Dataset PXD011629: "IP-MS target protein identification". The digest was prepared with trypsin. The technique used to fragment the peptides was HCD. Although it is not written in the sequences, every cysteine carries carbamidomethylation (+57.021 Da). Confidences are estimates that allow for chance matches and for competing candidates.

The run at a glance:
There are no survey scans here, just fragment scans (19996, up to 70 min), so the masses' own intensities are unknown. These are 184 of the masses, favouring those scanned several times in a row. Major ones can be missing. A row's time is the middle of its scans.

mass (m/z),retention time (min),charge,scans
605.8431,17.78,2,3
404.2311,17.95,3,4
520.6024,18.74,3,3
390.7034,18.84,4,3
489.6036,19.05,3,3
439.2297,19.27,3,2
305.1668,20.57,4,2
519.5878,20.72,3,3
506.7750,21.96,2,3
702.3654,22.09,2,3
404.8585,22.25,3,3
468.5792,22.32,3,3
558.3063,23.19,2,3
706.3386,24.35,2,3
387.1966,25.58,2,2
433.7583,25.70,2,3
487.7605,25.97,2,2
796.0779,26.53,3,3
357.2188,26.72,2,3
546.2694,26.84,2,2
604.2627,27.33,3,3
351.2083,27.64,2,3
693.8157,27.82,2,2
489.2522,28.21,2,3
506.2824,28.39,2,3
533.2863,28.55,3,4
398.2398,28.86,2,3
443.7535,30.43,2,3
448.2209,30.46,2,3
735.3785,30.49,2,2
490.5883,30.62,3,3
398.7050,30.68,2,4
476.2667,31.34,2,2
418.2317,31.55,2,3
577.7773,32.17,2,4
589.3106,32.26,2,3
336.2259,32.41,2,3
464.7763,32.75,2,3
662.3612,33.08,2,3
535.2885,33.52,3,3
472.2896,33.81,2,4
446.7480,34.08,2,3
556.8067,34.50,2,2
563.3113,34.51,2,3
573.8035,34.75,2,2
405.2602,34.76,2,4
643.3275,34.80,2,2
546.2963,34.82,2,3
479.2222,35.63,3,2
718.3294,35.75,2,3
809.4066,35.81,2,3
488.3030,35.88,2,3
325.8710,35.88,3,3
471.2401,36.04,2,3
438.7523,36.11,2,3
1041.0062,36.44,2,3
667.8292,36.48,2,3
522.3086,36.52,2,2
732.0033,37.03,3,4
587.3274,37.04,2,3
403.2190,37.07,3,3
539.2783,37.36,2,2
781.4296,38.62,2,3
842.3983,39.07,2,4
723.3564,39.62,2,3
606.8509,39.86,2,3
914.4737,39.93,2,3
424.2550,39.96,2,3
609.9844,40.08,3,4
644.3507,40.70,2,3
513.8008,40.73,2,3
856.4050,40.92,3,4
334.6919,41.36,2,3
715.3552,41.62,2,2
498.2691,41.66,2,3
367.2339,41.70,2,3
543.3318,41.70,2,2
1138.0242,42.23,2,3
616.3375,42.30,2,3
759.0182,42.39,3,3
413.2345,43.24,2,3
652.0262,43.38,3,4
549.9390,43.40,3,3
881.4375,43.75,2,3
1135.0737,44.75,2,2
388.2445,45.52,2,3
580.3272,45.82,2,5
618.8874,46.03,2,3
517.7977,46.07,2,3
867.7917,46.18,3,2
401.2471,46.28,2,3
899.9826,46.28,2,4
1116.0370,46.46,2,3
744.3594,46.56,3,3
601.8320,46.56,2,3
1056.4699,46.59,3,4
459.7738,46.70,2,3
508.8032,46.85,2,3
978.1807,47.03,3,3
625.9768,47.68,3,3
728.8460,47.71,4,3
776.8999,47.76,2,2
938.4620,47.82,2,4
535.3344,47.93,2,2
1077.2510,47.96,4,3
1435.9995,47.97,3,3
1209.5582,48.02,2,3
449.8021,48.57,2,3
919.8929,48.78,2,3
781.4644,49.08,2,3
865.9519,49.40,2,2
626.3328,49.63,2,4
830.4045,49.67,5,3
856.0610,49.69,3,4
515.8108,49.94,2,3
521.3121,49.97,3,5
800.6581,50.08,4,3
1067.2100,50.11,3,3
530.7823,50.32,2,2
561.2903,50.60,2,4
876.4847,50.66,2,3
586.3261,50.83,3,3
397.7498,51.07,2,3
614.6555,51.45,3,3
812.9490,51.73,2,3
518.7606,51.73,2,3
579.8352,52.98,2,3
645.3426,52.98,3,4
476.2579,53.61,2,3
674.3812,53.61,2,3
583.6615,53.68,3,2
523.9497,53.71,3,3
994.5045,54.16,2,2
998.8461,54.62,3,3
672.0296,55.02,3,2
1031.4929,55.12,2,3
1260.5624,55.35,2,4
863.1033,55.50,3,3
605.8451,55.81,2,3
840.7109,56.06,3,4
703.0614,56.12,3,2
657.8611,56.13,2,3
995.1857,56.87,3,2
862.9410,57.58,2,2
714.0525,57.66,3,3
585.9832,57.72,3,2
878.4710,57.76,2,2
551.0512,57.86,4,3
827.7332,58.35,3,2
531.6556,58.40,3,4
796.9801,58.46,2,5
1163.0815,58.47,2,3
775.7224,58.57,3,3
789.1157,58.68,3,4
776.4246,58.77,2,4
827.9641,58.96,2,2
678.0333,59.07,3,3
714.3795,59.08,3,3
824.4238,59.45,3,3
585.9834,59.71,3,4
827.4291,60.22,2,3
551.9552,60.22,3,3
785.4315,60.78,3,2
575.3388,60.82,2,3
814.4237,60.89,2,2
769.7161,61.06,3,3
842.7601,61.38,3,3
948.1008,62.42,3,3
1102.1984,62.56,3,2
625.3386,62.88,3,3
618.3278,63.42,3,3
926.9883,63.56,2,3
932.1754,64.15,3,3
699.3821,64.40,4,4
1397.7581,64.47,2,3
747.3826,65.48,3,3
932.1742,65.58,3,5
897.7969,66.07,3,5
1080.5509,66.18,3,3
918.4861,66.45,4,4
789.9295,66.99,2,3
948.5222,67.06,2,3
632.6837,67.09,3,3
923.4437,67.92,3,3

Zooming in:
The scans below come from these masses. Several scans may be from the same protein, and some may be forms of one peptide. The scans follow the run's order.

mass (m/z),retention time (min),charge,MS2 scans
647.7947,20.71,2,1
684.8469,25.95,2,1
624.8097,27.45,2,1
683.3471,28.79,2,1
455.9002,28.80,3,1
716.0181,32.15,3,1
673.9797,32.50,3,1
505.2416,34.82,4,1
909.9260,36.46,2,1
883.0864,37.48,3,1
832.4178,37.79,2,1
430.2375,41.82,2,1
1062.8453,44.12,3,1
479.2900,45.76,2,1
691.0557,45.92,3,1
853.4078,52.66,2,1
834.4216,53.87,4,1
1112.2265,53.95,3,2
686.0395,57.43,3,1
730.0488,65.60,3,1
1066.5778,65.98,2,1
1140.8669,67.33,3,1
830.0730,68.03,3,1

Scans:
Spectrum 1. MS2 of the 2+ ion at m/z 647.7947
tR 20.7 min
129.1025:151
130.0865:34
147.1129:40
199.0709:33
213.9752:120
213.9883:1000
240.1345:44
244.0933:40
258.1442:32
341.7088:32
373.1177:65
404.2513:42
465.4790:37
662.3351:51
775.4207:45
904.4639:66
Likeliest peptide: ENM(+15.99)ELEEKEK, very strong
Protein: SWI/SNF-related matrix-associated actin-dependent regulator of chromatin subfamily A member 5 (SMARCA5, O60264, Homo sapiens)
What each peak is:
129.1025 → y1-18
130.0865 → y1-17
147.1129 → y1
244.0933 → b2
258.1442 → y2-18
373.1177 → b3-18
404.2513 → y3
662.3351 → y5
775.4207 → y6
904.4639 → y7

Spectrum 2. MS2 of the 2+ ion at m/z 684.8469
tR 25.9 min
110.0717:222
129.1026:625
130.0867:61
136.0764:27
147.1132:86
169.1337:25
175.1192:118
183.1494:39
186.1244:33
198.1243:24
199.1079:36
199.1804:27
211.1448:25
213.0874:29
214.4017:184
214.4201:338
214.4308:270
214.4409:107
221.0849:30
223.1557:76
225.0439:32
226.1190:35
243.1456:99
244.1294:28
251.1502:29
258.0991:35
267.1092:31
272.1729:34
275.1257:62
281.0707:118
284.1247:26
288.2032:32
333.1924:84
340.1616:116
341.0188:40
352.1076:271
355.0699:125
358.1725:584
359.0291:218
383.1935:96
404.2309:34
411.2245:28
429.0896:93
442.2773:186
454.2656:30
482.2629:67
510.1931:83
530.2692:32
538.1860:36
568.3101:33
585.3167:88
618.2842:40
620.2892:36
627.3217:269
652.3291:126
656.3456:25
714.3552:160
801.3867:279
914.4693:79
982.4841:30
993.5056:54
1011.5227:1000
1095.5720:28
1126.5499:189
Likeliest peptide: GGKDPLSSPGGPGSR, very strong
Protein: Echinoderm microtubule-associated protein-like 3 (EML3, Q32P44, Homo sapiens)
What each peak is:
175.1192 → y1
183.1494 → internal PL-28
186.1244 → internal GK
211.1448 → internal PL
213.0874 → internal DP
226.1190 → b3-17
243.1456 → b3
244.1294 → internal KD
340.1616 → b4-18
358.1725 → b4
454.2656 → internal KDPL
482.2629 → internal PLSSP
530.2692 → y6
568.3101 → b6
627.3217 → y7
714.3552 → y8
801.3867 → y9
914.4693 → y10
993.5056 → y11-18
1011.5227 → y11
1126.5499 → y12

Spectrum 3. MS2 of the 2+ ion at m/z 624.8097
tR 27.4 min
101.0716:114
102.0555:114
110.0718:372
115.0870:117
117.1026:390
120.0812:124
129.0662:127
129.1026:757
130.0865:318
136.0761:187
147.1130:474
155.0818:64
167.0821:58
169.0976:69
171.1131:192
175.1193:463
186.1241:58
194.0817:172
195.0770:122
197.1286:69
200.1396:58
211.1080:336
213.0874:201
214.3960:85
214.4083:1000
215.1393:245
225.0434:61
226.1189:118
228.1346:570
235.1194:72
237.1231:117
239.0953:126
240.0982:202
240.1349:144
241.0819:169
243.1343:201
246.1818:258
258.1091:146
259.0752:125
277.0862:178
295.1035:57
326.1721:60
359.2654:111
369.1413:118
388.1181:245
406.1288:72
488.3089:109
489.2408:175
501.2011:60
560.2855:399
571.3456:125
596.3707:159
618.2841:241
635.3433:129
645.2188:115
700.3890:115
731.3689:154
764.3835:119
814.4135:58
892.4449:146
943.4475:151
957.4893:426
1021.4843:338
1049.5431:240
Likeliest peptide: VQEQEM(+15.99)ELVK, very strong
Protein: Echinoderm microtubule-associated protein-like 3 (EML3, Q32P44, Homo sapiens)
What each peak is:
101.0716 → Q immonium
102.0555 → E immonium
129.1026 → y1-18
130.0865 → y1-17
147.1130 → y1
200.1396 → a2
211.1080 → b2-17
228.1346 → b2
246.1818 → y2
359.2654 → y3
388.1181 → internal EM(+15.99)E-18
406.1288 → internal EM(+15.99)E
488.3089 → y4
489.2408 → internal M(+15.99)ELV
571.3456 → y5-64
635.3433 → y5
700.3890 → y6-64
764.3835 → y6
892.4449 → y7
957.4893 → y8-64
1021.4843 → y8

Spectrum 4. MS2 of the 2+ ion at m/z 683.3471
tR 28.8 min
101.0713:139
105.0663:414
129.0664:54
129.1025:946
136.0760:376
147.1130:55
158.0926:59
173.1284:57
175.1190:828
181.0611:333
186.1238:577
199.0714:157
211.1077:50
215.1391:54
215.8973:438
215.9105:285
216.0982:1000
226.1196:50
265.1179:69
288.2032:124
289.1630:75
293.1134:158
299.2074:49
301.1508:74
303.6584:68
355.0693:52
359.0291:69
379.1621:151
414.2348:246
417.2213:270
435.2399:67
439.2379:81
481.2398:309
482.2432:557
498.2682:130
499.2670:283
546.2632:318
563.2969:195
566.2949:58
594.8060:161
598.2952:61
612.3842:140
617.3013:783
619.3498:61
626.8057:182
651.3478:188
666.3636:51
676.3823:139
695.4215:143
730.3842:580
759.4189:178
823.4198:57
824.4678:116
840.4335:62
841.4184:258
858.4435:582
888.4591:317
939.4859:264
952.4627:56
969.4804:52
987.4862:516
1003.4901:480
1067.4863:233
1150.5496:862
Likeliest peptide: IGKDEM(+15.99)LQM(+15.99)IR, weak; else LGKDEM(+15.99)LQM(+15.99)IR, weak
Mass alone cannot separate the I and L versions.
Protein: SWI/SNF-related matrix-associated actin-dependent regulator of chromatin subfamily A member 5 (SMARCA5, O60264, Homo sapiens)
What each peak is (top candidate):
101.0713 → Q immonium
158.0926 → y1-17
175.1190 → y1
288.2032 → y2
299.2074 → b3
414.2348 → b4
435.2399 → y3
563.2969 → y4
566.2949 → y9-64^2+
594.8060 → y10-64^2+
598.2952 → y9^2+
612.3842 → y5-64
626.8057 → y10^2+
651.3478 → precursor-64^2+
676.3823 → y5
759.4189 → y6-64
823.4198 → y6
888.4591 → y7-64
952.4627 → y7
1003.4901 → y8-64
1067.4863 → y8

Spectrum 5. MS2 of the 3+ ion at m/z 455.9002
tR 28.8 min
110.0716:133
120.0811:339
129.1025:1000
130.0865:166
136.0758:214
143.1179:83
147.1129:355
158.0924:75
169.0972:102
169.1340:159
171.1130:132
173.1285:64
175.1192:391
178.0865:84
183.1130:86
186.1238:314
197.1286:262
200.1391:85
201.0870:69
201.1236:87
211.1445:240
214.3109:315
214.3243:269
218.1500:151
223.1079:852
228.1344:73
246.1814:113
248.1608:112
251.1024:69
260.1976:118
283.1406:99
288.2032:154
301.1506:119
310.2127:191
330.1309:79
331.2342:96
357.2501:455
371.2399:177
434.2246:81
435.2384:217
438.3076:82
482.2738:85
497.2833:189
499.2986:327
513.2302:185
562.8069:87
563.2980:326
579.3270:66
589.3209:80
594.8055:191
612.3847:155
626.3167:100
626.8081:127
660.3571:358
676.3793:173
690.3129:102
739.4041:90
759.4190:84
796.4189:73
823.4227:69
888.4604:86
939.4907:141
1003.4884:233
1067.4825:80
Likeliest peptide: IGKDEM(+15.99)LQM(+15.99)IR, weak; else LGKDEM(+15.99)LQM(+15.99)IR, weak
Mass alone cannot separate the I and L versions.
Protein: SWI/SNF-related matrix-associated actin-dependent regulator of chromatin subfamily A member 5 (SMARCA5, O60264, Homo sapiens)
What each peak is (top candidate):
143.1179 → a2
158.0924 → y1-17
171.1130 → b2
175.1192 → y1
288.2032 → y2
371.2399 → y3-64
435.2384 → y3
499.2986 → y4-64
563.2980 → y4
594.8055 → y10-64^2+
612.3847 → y5-64
626.3167 → b6-64
626.8081 → y10^2+
676.3793 → y5
690.3129 → b6
739.4041 → b7-64
759.4190 → y6-64
823.4227 → y6
888.4604 → y7-64
1003.4884 → y8-64
1067.4825 → y8

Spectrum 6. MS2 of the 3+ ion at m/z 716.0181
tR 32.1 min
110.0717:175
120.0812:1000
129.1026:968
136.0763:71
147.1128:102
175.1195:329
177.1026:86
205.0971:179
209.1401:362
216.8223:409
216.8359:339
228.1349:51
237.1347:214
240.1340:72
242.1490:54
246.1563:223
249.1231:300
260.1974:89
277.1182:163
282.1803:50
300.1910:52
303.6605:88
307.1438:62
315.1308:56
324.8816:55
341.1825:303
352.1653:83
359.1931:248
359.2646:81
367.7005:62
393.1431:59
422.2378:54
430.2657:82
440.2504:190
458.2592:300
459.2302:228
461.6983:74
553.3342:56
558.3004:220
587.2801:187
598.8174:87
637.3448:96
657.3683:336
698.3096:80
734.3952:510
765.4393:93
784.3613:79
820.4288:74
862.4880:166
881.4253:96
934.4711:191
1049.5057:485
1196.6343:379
Likeliest peptide: KFGFVDAQKEDM(+15.99)PPEHVR, moderate; else FGFVDAQKEDM(+15.99)PPEHVRK, very weak
Another sequence also explains some of the peaks.
Protein: Pre-mRNA-processing-splicing factor 8 (PRPF8, Q6P2Q9, Homo sapiens), if the peptide is right
What each peak is (top candidate):
110.0717 → H immonium
120.0812 → F immonium
175.1195 → y1
315.1308 → internal DAQ
352.1653 → internal FGF
359.1931 → y6-17^2+
367.7005 → y6^2+
637.3448 → y5
698.3096 → b12-17^2+
734.3952 → y6
784.3613 → y13^2+
881.4253 → y7

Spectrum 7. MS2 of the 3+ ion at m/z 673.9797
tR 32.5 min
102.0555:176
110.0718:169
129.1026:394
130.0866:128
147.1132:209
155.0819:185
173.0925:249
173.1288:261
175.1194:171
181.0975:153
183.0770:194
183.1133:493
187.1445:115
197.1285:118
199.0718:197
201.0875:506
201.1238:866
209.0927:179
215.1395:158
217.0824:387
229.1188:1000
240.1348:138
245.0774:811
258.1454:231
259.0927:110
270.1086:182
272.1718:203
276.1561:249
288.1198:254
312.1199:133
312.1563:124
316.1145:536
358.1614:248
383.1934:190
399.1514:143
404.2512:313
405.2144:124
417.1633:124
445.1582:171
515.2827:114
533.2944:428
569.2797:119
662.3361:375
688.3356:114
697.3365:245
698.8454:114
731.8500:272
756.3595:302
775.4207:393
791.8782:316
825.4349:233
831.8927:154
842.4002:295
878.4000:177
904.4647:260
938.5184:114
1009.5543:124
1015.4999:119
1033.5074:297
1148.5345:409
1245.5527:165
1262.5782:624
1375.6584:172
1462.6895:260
Likeliest peptide: IDEAESLNDEELEEKEK, very strong
Protein: SWI/SNF-related matrix-associated actin-dependent regulator of chromatin subfamily A member 5 (SMARCA5, O60264, Homo sapiens)
What each peak is:
102.0555 → E immonium
129.1026 → y1-18
130.0866 → y1-17
147.1132 → y1
173.0925 → internal EA-28
183.0770 → internal EA-18
199.0718 → internal ES-18
201.0875 → internal EA
201.1238 → a2
217.0824 → internal ES
229.1188 → b2
245.0774 → internal DE
258.1454 → y2-18
259.0927 → internal EE
270.1086 → internal AES-18
276.1561 → y2
288.1198 → internal AES
316.1145 → internal DEA
358.1614 → b3
404.2512 → y3
417.1633 → internal EAES
445.1582 → internal DEAE
515.2827 → y4-18
533.2944 → y4
662.3361 → y5
688.3356 → y11^2+
731.8500 → y12^2+
775.4207 → y6
831.8927 → y14^2+
904.4647 → y7
1015.4999 → y8-18
1033.5074 → y8
1148.5345 → y9
1245.5527 → y10-17
1262.5782 → y10
1375.6584 → y11
1462.6895 → y12

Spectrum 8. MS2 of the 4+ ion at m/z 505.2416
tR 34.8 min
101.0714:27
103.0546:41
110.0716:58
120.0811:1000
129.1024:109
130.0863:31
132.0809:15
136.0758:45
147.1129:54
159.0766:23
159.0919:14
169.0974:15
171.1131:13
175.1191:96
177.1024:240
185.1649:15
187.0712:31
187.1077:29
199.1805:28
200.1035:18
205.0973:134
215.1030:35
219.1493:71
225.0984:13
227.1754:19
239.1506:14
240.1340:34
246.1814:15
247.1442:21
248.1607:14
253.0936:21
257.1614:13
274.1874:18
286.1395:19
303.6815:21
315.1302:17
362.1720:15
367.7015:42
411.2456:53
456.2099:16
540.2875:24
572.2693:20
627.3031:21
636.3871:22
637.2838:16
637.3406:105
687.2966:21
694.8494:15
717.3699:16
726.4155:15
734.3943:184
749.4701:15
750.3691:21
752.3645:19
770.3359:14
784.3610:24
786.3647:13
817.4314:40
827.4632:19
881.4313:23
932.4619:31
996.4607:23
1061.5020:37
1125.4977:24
Likeliest peptide: FGFVDAQKEDM(+15.99)PPEHVR, very strong
Protein: Pre-mRNA-processing-splicing factor 8 (PRPF8, Q6P2Q9, Homo sapiens)
What each peak is:
101.0714 → Q immonium
110.0716 → H immonium
120.0811 → F immonium
159.0766 → internal DA-28
175.1191 → y1
177.1024 → a2
187.0712 → internal DA
187.1077 → internal VD-28
200.1035 → internal AQ
205.0973 → b2
215.1030 → internal VD
219.1493 → internal FV-28
247.1442 → internal FV
257.1614 → y2-17
274.1874 → y2
286.1395 → internal VDA
315.1302 → internal DAQ
362.1720 → internal FVD
367.7015 → y6^2+
411.2456 → y3
540.2875 → y4
627.3031 → y10^2+
637.3406 → y5
717.3699 → y6-17
734.3943 → y6
752.3645 → y13-64^2+
784.3610 → y13^2+
817.4314 → y7-64
881.4313 → y7
932.4619 → y8-64
996.4607 → y8
1061.5020 → y9-64
1125.4977 → y9

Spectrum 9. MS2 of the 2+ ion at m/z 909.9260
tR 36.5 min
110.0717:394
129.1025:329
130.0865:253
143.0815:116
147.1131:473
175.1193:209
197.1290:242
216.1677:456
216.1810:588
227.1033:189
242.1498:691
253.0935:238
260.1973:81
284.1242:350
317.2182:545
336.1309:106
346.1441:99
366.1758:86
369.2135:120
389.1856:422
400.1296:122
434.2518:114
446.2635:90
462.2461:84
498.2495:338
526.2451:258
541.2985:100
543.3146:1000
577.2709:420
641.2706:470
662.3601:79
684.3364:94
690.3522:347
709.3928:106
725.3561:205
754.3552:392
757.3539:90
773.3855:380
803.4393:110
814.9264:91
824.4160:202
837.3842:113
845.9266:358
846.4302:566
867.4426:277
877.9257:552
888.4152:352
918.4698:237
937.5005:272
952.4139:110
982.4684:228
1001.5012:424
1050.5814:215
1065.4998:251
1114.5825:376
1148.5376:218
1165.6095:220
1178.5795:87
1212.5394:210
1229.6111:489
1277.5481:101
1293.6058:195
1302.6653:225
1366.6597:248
Likeliest peptide: AAVM(+15.99)HDILDM(+31.99)MPEGIK, weak; else AAVM(+15.99)HDILDMM(+31.99)PEGIK, very weak
Same sequence; the site is what is uncertain.
Protein: Pre-mRNA-processing-splicing factor 8 (PRPF8, Q6P2Q9, Homo sapiens)
What each peak is (top candidate):
110.0717 → H immonium
129.1025 → y1-18
130.0865 → y1-17
143.0815 → b2
147.1131 → y1
242.1498 → b3
260.1973 → y2
284.1242 → internal PEG
317.2182 → y3
366.1758 → internal HDI
389.1856 → b4
400.1296 → internal M(+15.99)HD
446.2635 → y4
462.2461 → b5-64
498.2495 → a5
526.2451 → b5
543.3146 → y5
577.2709 → b6-64
641.2706 → b6
754.3552 → b7
803.4393 → b8-64
837.3842 → y7
867.4426 → b8
877.9257 → precursor-64^2+
918.4698 → b9-64
952.4139 → y8
982.4684 → b9
1065.4998 → y9
1178.5795 → y10
1212.5394 → b11-64
1293.6058 → y11

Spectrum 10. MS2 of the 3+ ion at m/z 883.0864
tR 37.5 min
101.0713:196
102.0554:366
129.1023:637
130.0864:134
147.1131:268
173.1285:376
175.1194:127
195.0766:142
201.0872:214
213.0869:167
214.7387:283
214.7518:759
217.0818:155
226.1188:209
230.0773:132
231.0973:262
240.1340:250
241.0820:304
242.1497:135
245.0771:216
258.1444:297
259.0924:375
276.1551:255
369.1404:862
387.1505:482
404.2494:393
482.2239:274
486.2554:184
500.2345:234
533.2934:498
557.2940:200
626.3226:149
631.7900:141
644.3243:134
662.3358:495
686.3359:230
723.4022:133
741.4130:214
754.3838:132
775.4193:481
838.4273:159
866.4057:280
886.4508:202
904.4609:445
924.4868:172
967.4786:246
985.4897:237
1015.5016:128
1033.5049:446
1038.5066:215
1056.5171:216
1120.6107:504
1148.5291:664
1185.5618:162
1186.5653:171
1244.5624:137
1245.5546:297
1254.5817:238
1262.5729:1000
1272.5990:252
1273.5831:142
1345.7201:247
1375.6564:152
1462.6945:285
Compared with scan 7, this peptide measures about 627.32 Da heavier. The peaks in common include scan 7's y5, y6, y7, y8, y9, y10, y11 and y12. Moved by the same mass: scan 7's b3 to 985.4897 (b8 here).
Likeliest peptide: EEQLKIDEAESLNDEELEEKEK, very strong
Protein: SWI/SNF-related matrix-associated actin-dependent regulator of chromatin subfamily A member 5 (SMARCA5, O60264, Homo sapiens)
What each peak is:
101.0713 → Q immonium
102.0554 → a1
129.1023 → y1-18
130.0864 → y1-17
147.1131 → y1
201.0872 → internal EA
217.0818 → internal ES
230.0773 → internal ND
231.0973 → a2
241.0820 → b2-18
242.1497 → internal QL
245.0771 → internal DE
258.1444 → y2-18
259.0924 → b2
276.1551 → y2
369.1404 → b3-18
387.1505 → b3
404.2494 → y3
482.2239 → b4-18
486.2554 → internal KIDE
500.2345 → b4
533.2934 → y4
631.7900 → y10^2+
644.3243 → y5-18
662.3358 → y5
723.4022 → b6-18
741.4130 → b6
775.4193 → y6
838.4273 → b7-18
886.4508 → y7-18
904.4609 → y7
967.4786 → b8-18
985.4897 → b8
1015.5016 → y8-18
1033.5049 → y8
1038.5066 → b9-18
1056.5171 → b9
1148.5291 → y9
1185.5618 → b10
1186.5653 → b10 13C
1244.5624 → y10-18
1245.5546 → y10-17
1254.5817 → b11-18
1262.5729 → y10
1272.5990 → b11
1375.6564 → y11
1462.6945 → y12

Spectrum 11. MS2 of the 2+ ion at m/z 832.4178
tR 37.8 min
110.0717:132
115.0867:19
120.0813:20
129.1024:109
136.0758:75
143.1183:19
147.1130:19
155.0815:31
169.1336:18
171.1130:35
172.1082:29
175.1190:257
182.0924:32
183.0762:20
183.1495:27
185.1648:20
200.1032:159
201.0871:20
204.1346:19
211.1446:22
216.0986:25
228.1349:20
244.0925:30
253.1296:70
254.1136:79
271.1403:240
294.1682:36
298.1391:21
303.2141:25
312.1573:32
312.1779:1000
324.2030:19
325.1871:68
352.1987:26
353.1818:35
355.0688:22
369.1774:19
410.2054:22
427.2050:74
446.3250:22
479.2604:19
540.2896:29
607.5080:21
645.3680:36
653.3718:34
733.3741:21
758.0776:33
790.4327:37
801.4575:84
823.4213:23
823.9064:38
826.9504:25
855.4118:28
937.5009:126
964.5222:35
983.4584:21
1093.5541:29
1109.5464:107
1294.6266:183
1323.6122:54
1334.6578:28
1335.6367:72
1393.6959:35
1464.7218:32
Likeliest peptide: QAAVGQGDFHLLDHR, very strong
Protein: Protein SCO2 homolog, mitochondrial (SCO2, O43819, Homo sapiens)
What each peak is:
110.0717 → H immonium
120.0813 → F immonium
143.1183 → internal AV-28
171.1130 → internal AV
172.1082 → a2
175.1190 → y1
182.0924 → b2-18
183.0762 → b2-17
200.1032 → b2
228.1349 → internal AVG
253.1296 → b3-18
254.1136 → b3-17
271.1403 → b3
294.1682 → y2-18
312.1779 → y2
352.1987 → b4-18
353.1818 → b4-17
410.2054 → b5-17
427.2050 → y3
479.2604 → internal HLLD
540.2896 → y4
653.3718 → y5
790.4327 → y6
823.4213 → precursor-18^2+
823.9064 → precursor-17^2+
937.5009 → y7
1109.5464 → y9
1294.6266 → y11
1334.6578 → b13-18
1335.6367 → b13-17
1393.6959 → y12
1464.7218 → y13
Another precursor seems to contribute: QDVDDEYGVSQALAR (2+), giving b2 244.0925, y6 645.3680, y8 801.4575, y9 964.5222, y12 1323.6122

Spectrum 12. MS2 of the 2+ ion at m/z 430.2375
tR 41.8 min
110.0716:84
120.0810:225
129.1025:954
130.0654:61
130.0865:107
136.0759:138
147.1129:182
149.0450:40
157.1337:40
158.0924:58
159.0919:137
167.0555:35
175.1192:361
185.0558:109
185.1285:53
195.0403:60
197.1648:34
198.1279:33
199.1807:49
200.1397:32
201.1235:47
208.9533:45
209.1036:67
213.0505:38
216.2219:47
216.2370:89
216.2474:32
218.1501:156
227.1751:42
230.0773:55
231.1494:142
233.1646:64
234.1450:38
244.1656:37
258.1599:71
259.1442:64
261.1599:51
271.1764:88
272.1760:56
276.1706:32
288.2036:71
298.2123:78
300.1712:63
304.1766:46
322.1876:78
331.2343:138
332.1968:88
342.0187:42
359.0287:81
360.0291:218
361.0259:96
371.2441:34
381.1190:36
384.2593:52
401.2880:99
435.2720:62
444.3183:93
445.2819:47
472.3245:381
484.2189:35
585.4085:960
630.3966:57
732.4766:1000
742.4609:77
Likeliest peptide: no confident match

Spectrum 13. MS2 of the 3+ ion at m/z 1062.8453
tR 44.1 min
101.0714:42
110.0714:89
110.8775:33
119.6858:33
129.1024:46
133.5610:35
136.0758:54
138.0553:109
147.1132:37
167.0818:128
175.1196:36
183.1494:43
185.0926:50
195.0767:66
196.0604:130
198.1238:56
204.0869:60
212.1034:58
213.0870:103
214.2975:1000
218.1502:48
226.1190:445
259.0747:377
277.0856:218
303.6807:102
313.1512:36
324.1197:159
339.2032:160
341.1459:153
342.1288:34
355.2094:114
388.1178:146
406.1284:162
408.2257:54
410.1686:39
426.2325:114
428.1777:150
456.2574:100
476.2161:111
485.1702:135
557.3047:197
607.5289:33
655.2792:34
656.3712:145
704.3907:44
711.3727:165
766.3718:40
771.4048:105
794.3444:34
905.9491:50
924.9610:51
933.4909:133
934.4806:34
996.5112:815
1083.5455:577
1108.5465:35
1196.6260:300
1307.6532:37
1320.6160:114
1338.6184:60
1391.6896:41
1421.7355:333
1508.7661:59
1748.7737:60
Likeliest peptide: EM(+15.99)EPLGWIHTQPNESPQLSPQDVTTHAK, very strong
Protein: Pre-mRNA-processing-splicing factor 8 (PRPF8, Q6P2Q9, Homo sapiens)
What each peak is:
101.0714 → Q immonium
110.0714 → H immonium
129.1024 → y1-18
147.1132 → y1
167.0818 → internal SP-18
185.0926 → internal SP
198.1238 → internal QP-28
212.1034 → internal PN
213.0870 → b2-64
218.1502 → y2
226.1190 → internal QP
259.0747 → b2-18
277.0856 → b2
313.1512 → internal SPQ
339.2032 → internal PQL
341.1459 → internal PNE
342.1288 → b3-64
355.2094 → y3
388.1178 → b3-18
406.1284 → b3
426.2325 → internal SPQL
428.1777 → internal PNES
456.2574 → y4
485.1702 → b4-18
557.3047 → y5
655.2792 → b6-18
656.3712 → y6
704.3907 → internal PLGWIH
711.3727 → y13^2+
771.4048 → y7
924.9610 → y17^2+
996.5112 → y9
1083.5455 → y10
1196.6260 → y11
1307.6532 → y12-17
1320.6160 → b11-18
1338.6184 → b11
1421.7355 → y13
1508.7661 → y14
1748.7737 → b15-17

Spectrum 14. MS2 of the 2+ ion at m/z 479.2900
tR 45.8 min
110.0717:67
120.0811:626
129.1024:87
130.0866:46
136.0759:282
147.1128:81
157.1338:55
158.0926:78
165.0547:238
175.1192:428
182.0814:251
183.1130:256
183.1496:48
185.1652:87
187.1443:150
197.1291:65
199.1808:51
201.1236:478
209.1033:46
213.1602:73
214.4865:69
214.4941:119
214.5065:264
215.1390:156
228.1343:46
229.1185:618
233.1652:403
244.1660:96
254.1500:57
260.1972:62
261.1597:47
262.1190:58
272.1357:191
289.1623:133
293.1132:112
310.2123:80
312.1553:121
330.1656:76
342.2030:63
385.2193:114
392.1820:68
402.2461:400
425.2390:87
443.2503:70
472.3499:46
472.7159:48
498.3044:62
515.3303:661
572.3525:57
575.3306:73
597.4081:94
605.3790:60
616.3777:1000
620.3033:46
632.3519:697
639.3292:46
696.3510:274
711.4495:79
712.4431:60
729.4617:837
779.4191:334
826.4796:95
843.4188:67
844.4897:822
Likeliest peptide: IDLTLLNR, very strong
Protein: Pre-mRNA-processing-splicing factor 8 (PRPF8, Q6P2Q9, Homo sapiens)
What each peak is:
158.0926 → y1-17
175.1192 → y1
187.1443 → internal LT-28
197.1291 → internal LT-18
201.1236 → a2
215.1390 → internal LT
228.1343 → internal LN
229.1185 → b2
272.1357 → y2-17
289.1623 → y2
312.1553 → internal DLT-18
330.1656 → internal DLT
342.2030 → b3
385.2193 → y3-17
402.2461 → y3
425.2390 → b4-18
443.2503 → b4
498.3044 → y4-17
515.3303 → y4
616.3777 → y5
711.4495 → y6-18
729.4617 → y6
826.4796 → y7-18
844.4897 → y7

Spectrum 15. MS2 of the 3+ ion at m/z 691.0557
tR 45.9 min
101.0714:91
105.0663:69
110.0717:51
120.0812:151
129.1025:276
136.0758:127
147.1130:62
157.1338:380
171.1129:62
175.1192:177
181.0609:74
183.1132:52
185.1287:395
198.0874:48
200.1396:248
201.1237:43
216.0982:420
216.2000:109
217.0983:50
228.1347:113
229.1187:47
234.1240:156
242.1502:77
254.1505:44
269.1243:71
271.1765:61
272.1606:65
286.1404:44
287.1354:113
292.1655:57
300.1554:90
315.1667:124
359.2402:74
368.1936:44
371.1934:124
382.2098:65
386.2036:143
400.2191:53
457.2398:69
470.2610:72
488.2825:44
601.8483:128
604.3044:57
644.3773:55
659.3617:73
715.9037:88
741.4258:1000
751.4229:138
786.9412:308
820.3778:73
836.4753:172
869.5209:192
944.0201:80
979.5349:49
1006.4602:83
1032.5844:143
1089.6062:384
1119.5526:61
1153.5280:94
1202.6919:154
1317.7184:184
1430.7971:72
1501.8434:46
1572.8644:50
Likeliest peptide: IASQVAALDLGYKPGVEAIR, very strong
Protein: NADH-ubiquinone oxidoreductase 75 kDa subunit, mitochondrial (NDUFS1, P28331, Homo sapiens)
What each peak is:
101.0714 → Q immonium
136.0758 → Y immonium
157.1338 → a2
171.1129 → internal VA
175.1192 → y1
185.1287 → b2
198.0874 → internal SQ-18
200.1396 → internal QV-28
201.1237 → internal LD-28
216.0982 → internal SQ
228.1347 → internal QV
229.1187 → internal LD
242.1502 → internal VAA
254.1505 → b3-18
269.1243 → internal ASQ-18
271.1765 → y2-17
272.1606 → b3
286.1404 → internal DLG
287.1354 → internal ASQ
292.1655 → internal YK
300.1554 → internal ALD
315.1667 → internal SQV
359.2402 → y3
371.1934 → internal AALD
382.2098 → b4-18
386.2036 → internal ASQV
400.2191 → b4
488.2825 → y4
601.8483 → y11^2+
644.3773 → y6
659.3617 → y12^2+
715.9037 → y13^2+
741.4258 → y7
751.4229 → y14^2+
786.9412 → y15^2+
836.4753 → y16^2+
869.5209 → y8
944.0201 → y18^2+
979.5349 → y19^2+
1032.5844 → y9
1089.6062 → y10
1202.6919 → y11
1317.7184 → y12
1430.7971 → y13
1501.8434 → y14
1572.8644 → y15

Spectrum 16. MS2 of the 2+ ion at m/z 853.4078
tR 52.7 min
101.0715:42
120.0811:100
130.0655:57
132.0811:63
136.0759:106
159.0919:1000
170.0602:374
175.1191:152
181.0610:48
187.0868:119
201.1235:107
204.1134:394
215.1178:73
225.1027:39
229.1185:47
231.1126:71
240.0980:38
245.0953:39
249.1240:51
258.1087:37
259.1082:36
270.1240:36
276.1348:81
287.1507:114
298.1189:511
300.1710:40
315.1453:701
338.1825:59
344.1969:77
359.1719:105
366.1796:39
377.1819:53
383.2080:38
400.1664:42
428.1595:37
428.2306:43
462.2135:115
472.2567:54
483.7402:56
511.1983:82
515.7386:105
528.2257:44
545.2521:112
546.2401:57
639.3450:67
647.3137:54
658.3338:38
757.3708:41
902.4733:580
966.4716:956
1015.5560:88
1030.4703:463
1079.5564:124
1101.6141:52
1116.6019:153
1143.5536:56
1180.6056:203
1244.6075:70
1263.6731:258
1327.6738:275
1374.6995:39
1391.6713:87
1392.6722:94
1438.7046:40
Likeliest peptide: WQFTLPM(+15.99)M(+15.99)STLYR, very strong
Protein: Pre-mRNA-processing-splicing factor 8 (PRPF8, Q6P2Q9, Homo sapiens)
What each peak is:
101.0715 → Q immonium
120.0811 → F immonium
136.0759 → Y immonium
159.0919 → W immonium
175.1191 → y1
231.1126 → internal FT-18
245.0953 → internal PM(+15.99)
249.1240 → internal FT
276.1348 → internal QF
287.1507 → a2
298.1189 → b2-17
315.1453 → b2
338.1825 → y2
359.1719 → internal QFT-18
377.1819 → internal QFT
462.2135 → b3
483.7402 → y8-64^2+
515.7386 → y8^2+
545.2521 → b4-18
546.2401 → b4-17
639.3450 → y5
658.3338 → b5-18
966.4716 → y8-64
1030.4703 → y8
1079.5564 → y9-64
1143.5536 → y9
1180.6056 → y10-64
1244.6075 → y10
1327.6738 → y11-64
1391.6713 → y11
1392.6722 → y11 13C

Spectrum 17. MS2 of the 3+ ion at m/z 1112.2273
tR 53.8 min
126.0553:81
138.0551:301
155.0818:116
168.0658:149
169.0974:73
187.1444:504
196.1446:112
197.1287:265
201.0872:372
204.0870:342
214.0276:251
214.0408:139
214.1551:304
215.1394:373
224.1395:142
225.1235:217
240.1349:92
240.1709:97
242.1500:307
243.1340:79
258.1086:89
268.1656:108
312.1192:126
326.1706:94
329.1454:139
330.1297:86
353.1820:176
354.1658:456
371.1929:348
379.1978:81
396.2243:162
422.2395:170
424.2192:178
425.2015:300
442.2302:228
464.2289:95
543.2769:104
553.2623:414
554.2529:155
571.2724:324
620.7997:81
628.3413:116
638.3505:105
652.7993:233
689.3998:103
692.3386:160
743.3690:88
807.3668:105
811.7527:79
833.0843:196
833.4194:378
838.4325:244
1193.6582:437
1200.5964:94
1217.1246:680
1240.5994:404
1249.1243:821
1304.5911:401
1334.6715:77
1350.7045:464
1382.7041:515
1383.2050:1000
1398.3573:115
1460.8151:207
Likeliest peptide: QLEAEPGLPPVQPVFITVDPERDDVEAM(+15.99)AR, strong
Protein: Protein SCO2 homolog, mitochondrial (SCO2, O43819, Homo sapiens)
What each peak is:
155.0818 → internal PG
187.1444 → internal IT-28
197.1287 → internal PV
201.0872 → internal EA
214.1551 → a2
215.1394 → internal IT
224.1395 → b2-18
225.1235 → b2-17
242.1500 → b2
243.1340 → internal LE
268.1656 → internal PGL
312.1192 → internal EAE-18
330.1297 → internal EAE
353.1820 → b3-18
354.1658 → b3-17
371.1929 → b3
422.2395 → internal PPVQ
424.2192 → b4-18
425.2015 → b4-17
442.2302 → b4
464.2289 → y4
543.2769 → a5
553.2623 → b5-18
571.2724 → b5
620.7997 → y11-64^2+
628.3413 → y6-64
652.7993 → y11^2+
692.3386 → y6
743.3690 → y7-64
807.3668 → y7
838.4325 → b8
1200.5964 → y21^2+
1217.1246 → y22-64^2+
1240.5994 → y11-64
1249.1243 → y22^2+
1304.5911 → y11
1350.7045 → y25-64^2+
1382.7041 → y25^2+
1383.2050 → y25^2+ 13C

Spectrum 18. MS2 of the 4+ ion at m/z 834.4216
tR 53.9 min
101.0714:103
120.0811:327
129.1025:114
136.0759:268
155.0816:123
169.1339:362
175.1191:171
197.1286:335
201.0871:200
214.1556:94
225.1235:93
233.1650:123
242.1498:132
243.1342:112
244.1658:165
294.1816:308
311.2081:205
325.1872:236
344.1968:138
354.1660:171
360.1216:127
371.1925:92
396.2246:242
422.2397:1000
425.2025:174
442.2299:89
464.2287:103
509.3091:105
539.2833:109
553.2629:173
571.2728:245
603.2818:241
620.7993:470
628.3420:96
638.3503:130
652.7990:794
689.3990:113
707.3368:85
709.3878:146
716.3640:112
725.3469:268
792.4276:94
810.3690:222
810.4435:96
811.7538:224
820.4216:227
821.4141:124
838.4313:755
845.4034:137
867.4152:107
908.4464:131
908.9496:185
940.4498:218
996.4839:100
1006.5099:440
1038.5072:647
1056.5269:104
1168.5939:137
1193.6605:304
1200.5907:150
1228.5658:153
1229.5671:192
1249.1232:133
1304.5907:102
Same neutral mass as scan 17, at another charge and at about the same time. Recurring here: scan 17's b4, b5, b8, y4, y11, y11^2+, y21^2+ and y22^2+.
Likeliest peptide: QLEAEPGLPPVQPVFITVDPERDDVEAM(+15.99)AR, strong
Protein: Protein SCO2 homolog, mitochondrial (SCO2, O43819, Homo sapiens)
What each peak is:
101.0714 → a1
120.0811 → F immonium
155.0816 → internal PG
169.1339 → internal PV-28
175.1191 → y1
197.1286 → internal PV
201.0871 → internal EA
214.1556 → a2
225.1235 → b2-17
242.1498 → b2
243.1342 → internal LE
294.1816 → internal PPV
325.1872 → internal PVQ
344.1968 → internal PVF
354.1660 → b3-17
371.1925 → b3
422.2397 → internal PPVQ
425.2025 → b4-17
442.2299 → b4
464.2287 → y4
553.2629 → b5-18
571.2728 → b5
620.7993 → y11-64^2+
628.3420 → y6-64
652.7990 → y11^2+
707.3368 → b7-18
725.3469 → b7
810.3690 → y14^2+
820.4216 → b8-18
838.4313 → b8
908.4464 → y16-64^2+
908.9496 → y16-64^2+ 13C
940.4498 → y16^2+
1006.5099 → y18-64^2+
1038.5072 → y18^2+
1168.5939 → y21-64^2+
1200.5907 → y21^2+
1249.1232 → y22^2+
1304.5907 → y11
Another precursor seems to contribute: IREYFGEFGEIEAIELPM(+15.99)DPK (3+), giving y2 244.1658, y5 603.2818, y6 716.3640, y7 845.4034, b10 1228.5658

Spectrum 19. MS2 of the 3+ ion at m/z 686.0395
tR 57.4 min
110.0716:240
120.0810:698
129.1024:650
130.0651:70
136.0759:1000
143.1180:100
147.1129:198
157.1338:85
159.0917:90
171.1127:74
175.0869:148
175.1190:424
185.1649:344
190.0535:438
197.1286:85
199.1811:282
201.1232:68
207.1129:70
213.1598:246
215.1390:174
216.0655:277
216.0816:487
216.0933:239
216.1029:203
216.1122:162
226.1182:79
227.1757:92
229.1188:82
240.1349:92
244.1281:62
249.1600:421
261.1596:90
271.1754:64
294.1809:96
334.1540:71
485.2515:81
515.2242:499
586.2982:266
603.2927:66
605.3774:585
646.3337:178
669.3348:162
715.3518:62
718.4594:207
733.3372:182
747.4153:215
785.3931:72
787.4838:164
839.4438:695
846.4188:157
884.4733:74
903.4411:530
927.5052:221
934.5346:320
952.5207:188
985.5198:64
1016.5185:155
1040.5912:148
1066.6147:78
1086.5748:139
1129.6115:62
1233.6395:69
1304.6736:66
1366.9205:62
Likeliest peptide: IVNKWNTALIGLM(+15.99)TYFR, very strong
Protein: Pre-mRNA-processing-splicing factor 8 (PRPF8, Q6P2Q9, Homo sapiens)
What each peak is:
120.0810 → F immonium
136.0759 → Y immonium
159.0917 → W immonium
175.1190 → y1
185.1649 → a2
213.1598 → b2
485.2515 → y3
586.2982 → y4
669.3348 → y5-64
733.3372 → y5
839.4438 → b7-17
846.4188 → y6
903.4411 → y7
927.5052 → b8
952.5207 → y8-64
1016.5185 → y8
1040.5912 → b9
1129.6115 → y9

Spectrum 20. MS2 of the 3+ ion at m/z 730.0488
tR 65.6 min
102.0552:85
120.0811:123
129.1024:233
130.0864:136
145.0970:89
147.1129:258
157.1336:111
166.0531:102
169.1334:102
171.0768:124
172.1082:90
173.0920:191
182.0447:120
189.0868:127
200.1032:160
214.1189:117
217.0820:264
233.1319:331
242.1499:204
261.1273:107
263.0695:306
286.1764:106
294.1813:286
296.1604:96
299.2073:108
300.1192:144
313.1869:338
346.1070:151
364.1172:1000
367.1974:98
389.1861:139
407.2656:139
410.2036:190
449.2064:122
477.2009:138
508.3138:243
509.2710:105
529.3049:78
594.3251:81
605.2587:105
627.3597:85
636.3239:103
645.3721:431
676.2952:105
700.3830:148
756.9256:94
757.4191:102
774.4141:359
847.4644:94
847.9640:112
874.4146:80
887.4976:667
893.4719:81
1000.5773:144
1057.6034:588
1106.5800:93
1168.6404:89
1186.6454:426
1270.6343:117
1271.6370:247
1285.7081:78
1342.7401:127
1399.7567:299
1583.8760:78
Likeliest peptide: TDM(+15.99)IQALGGVEGILEHTLFK, very strong
Protein: Pre-mRNA-processing-splicing factor 8 (PRPF8, Q6P2Q9, Homo sapiens)
What each peak is:
102.0552 → E immonium
120.0811 → F immonium
129.1024 → y1-18
130.0864 → y1-17
147.1129 → y1
172.1082 → internal QA-28
189.0868 → a2
200.1032 → internal QA
214.1189 → internal GGV
217.0820 → b2
233.1319 → internal M(+15.99)I-28
242.1499 → internal IQ
261.1273 → internal M(+15.99)I
263.0695 → internal DM(+15.99)
294.1813 → y2
300.1192 → b3-64
313.1869 → internal IQA
346.1070 → b3-18
364.1172 → b3
389.1861 → internal M(+15.99)IQ
407.2656 → y3
449.2064 → a4
477.2009 → b4
508.3138 → y4
529.3049 → y9^2+
605.2587 → b5
627.3597 → y5-18
645.3721 → y5
676.2952 → b6
700.3830 → y13^2+
756.9256 → y14^2+
774.4141 → y6
847.4644 → y16-18^2+
847.9640 → y16-17^2+
887.4976 → y7
1000.5773 → y8
1057.6034 → y9
1168.6404 → y10-18
1186.6454 → y10
1285.7081 → y11
1342.7401 → y12
1399.7567 → y13
1583.8760 → y15

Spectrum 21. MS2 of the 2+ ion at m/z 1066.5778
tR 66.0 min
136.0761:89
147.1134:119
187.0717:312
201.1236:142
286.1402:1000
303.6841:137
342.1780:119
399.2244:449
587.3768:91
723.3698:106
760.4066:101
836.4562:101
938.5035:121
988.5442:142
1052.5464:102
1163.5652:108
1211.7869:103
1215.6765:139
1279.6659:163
Likeliest peptide: DAVLLNNIVQNFGM(+15.99)LDLVK, strong
Protein: Glucocorticoid modulatory element-binding protein 2 (GMEB2, Q9UKD1, Homo sapiens)
What each peak is:
147.1134 → y1
187.0717 → b2
286.1402 → b3
342.1780 → internal LNN
399.2244 → b4
587.3768 → y5
723.3698 → b7-17
836.4562 → b8-17
938.5035 → y8
988.5442 → y9-64
1052.5464 → y9
1215.6765 → y11-64
1279.6659 → y11

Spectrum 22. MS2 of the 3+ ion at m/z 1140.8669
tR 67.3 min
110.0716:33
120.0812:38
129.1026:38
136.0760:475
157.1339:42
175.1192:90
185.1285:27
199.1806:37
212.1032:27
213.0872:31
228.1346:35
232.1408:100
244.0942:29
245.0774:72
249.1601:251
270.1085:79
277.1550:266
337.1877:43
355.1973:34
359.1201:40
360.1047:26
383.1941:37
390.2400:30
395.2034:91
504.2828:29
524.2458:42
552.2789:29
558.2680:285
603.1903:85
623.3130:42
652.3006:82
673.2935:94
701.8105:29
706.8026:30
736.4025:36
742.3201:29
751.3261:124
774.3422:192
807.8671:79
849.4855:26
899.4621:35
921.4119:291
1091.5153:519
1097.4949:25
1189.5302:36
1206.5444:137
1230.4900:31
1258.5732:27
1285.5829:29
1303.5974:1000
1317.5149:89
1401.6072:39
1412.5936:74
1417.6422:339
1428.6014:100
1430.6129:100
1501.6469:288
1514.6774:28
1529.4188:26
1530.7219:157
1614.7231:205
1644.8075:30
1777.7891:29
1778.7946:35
Likeliest peptide: DEDQDYIVDHSIAIYLLNPDGLFTDYYGR, very strong
Protein: Protein SCO2 homolog, mitochondrial (SCO2, O43819, Homo sapiens)
What each peak is:
110.0716 → H immonium
120.0812 → F immonium
136.0760 → Y immonium
157.1339 → internal IA-28
175.1192 → y1
185.1285 → internal IA
212.1032 → internal NP
213.0872 → internal PD
228.1346 → internal LN
232.1408 → y2
244.0942 → internal DQ
245.0774 → b2
249.1601 → internal YI-28
270.1085 → internal PDG
277.1550 → internal YI
359.1201 → internal DQD
360.1047 → b3
383.1941 → internal PDGL
390.2400 → internal IYL
395.2034 → y3
504.2828 → internal YLLN
558.2680 → y4
603.1903 → b5
652.3006 → y11^2+
673.2935 → y5
706.8026 → b12-18^2+
742.3201 → b13-18^2+
751.3261 → b13^2+
774.3422 → y6
807.8671 → b14^2+
921.4119 → y7
1091.5153 → y9
1206.5444 → y10
1230.4900 → b10
1285.5829 → y11-18
1303.5974 → y11
1317.5149 → b11
1412.5936 → b12-18
1417.6422 → y12
1430.6129 → b12
1501.6469 → b13
1530.7219 → y13
1614.7231 → b14
1777.7891 → b15
1778.7946 → b15 13C

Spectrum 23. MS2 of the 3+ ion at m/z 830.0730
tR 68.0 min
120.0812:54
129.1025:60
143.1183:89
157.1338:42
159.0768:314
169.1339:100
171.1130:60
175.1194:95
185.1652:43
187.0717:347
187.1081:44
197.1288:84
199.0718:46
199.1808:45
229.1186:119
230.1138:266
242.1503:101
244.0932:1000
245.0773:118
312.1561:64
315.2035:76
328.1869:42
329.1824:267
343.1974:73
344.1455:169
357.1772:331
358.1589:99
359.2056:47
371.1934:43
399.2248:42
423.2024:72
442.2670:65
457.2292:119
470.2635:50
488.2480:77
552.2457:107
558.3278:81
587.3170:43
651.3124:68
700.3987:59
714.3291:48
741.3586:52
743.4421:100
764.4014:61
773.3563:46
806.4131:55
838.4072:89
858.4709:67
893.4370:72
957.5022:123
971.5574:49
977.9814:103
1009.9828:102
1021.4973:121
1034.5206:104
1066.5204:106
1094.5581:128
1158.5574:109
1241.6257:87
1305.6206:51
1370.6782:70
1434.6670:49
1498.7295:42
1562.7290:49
Likeliest peptide: DAGLLDEVIQEFHQELVETM(+15.99)R, very strong
Protein: Glucocorticoid modulatory element-binding protein 2 (GMEB2, Q9UKD1, Homo sapiens)
What each peak is:
120.0812 → F immonium
143.1183 → internal GL-28
159.0768 → a2
171.1130 → internal GL
175.1194 → y1
187.0717 → b2
229.1186 → internal LD
242.1503 → internal IQ
244.0932 → b3
245.0773 → internal DE
329.1824 → a4
344.1455 → internal DEV
357.1772 → b4
358.1589 → internal LDE
359.2056 → y3-64
371.1934 → internal IQE
399.2248 → internal GLLD
423.2024 → y3
442.2670 → a5
457.2292 → internal LDEV
470.2635 → b5
488.2480 → y4-64
552.2457 → y4
587.3170 → y5-64
651.3124 → y5
700.3987 → y6-64
714.3291 → b7
764.4014 → y6
773.3563 → y12-17^2+
806.4131 → y13-64^2+
838.4072 → y13^2+
893.4370 → y7
957.5022 → y8-64
977.9814 → y16-64^2+
1009.9828 → y16^2+
1021.4973 → y8
1034.5206 → y17-64^2+
1066.5204 → y17^2+
1094.5581 → y9-64
1158.5574 → y9
1241.6257 → y10-64
1305.6206 → y10
1370.6782 → y11-64
1434.6670 → y11
1498.7295 → y12-64
1562.7290 → y12

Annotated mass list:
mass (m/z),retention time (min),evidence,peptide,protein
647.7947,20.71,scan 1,ENM(+15.99)ELEEKEK,SMARCA5
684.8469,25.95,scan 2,GGKDPLSSPGGPGSR,EML3
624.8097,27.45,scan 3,VQEQEM(+15.99)ELVK,EML3
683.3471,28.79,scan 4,IGKDEM(+15.99)LQM(+15.99)IR (I or L uncertain),SMARCA5
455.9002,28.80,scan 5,IGKDEM(+15.99)LQM(+15.99)IR (I or L uncertain),SMARCA5
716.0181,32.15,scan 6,KFGFVDAQKEDM(+15.99)PPEHVR (uncertain),"PRPF8, if the peptide is right"
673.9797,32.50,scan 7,IDEAESLNDEELEEKEK,SMARCA5
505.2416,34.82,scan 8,FGFVDAQKEDM(+15.99)PPEHVR,PRPF8
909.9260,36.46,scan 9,AAVM(+15.99)HDILDM(+31.99)MPEGIK (site uncertain),PRPF8
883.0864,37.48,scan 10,EEQLKIDEAESLNDEELEEKEK,SMARCA5
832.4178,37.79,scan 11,QAAVGQGDFHLLDHR,SCO2
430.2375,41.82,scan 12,no label,-
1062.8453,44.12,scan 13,EM(+15.99)EPLGWIHTQPNESPQLSPQDVTTHAK,PRPF8
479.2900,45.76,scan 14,IDLTLLNR,PRPF8
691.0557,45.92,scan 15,IASQVAALDLGYKPGVEAIR,NDUFS1
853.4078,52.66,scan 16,WQFTLPM(+15.99)M(+15.99)STLYR,PRPF8
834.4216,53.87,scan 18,QLEAEPGLPPVQPVFITVDPERDDVEAM(+15.99)AR,SCO2
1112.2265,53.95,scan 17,QLEAEPGLPPVQPVFITVDPERDDVEAM(+15.99)AR,SCO2
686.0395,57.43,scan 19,IVNKWNTALIGLM(+15.99)TYFR,PRPF8
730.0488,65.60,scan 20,TDM(+15.99)IQALGGVEGILEHTLFK,PRPF8
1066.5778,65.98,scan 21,DAVLLNNIVQNFGM(+15.99)LDLVK,GMEB2
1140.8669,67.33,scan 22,DEDQDYIVDHSIAIYLLNPDGLFTDYYGR,SCO2
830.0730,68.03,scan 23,DAGLLDEVIQEFHQELVETM(+15.99)R,GMEB2

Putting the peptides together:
- Scans 1, 4, 5, 7 and 10: 4 peptides of SWI/SNF-related matrix-associated actin-dependent regulator of chromatin subfamily A member 5 (SMARCA5, O60264, Homo sapiens). These scans cover residues 645-655, 815-836 and 1011-1020 of its 1052 residues.
- Scans 2 and 3: 2 peptides of Echinoderm microtubule-associated protein-like 3 (EML3, Q32P44, Homo sapiens). These scans cover residues 25-34 and 191-205 of its 896 residues.
- Scans 8, 9, 13, 14, 16, 19 and 20: 7 peptides of Pre-mRNA-processing-splicing factor 8 (PRPF8, Q6P2Q9, Homo sapiens). These scans cover residues 51-67, 228-240, 687-702, 988-995, 1259-1275, 1472-1491 and 2171-2198 of its 2335 residues. Scan 6 may belong here too.
- Scans 11, 17, 18 and 22: 3 peptides of Protein SCO2 homolog, mitochondrial (SCO2, O43819, Homo sapiens). These scans cover residues 96-110, 150-179 and 215-243 of its 266 residues.
- Scans 21 and 23: 2 peptides of Glucocorticoid modulatory element-binding protein 2 (GMEB2, Q9UKD1, Homo sapiens). These scans cover residues 242-262 and 277-295 of its 530 residues.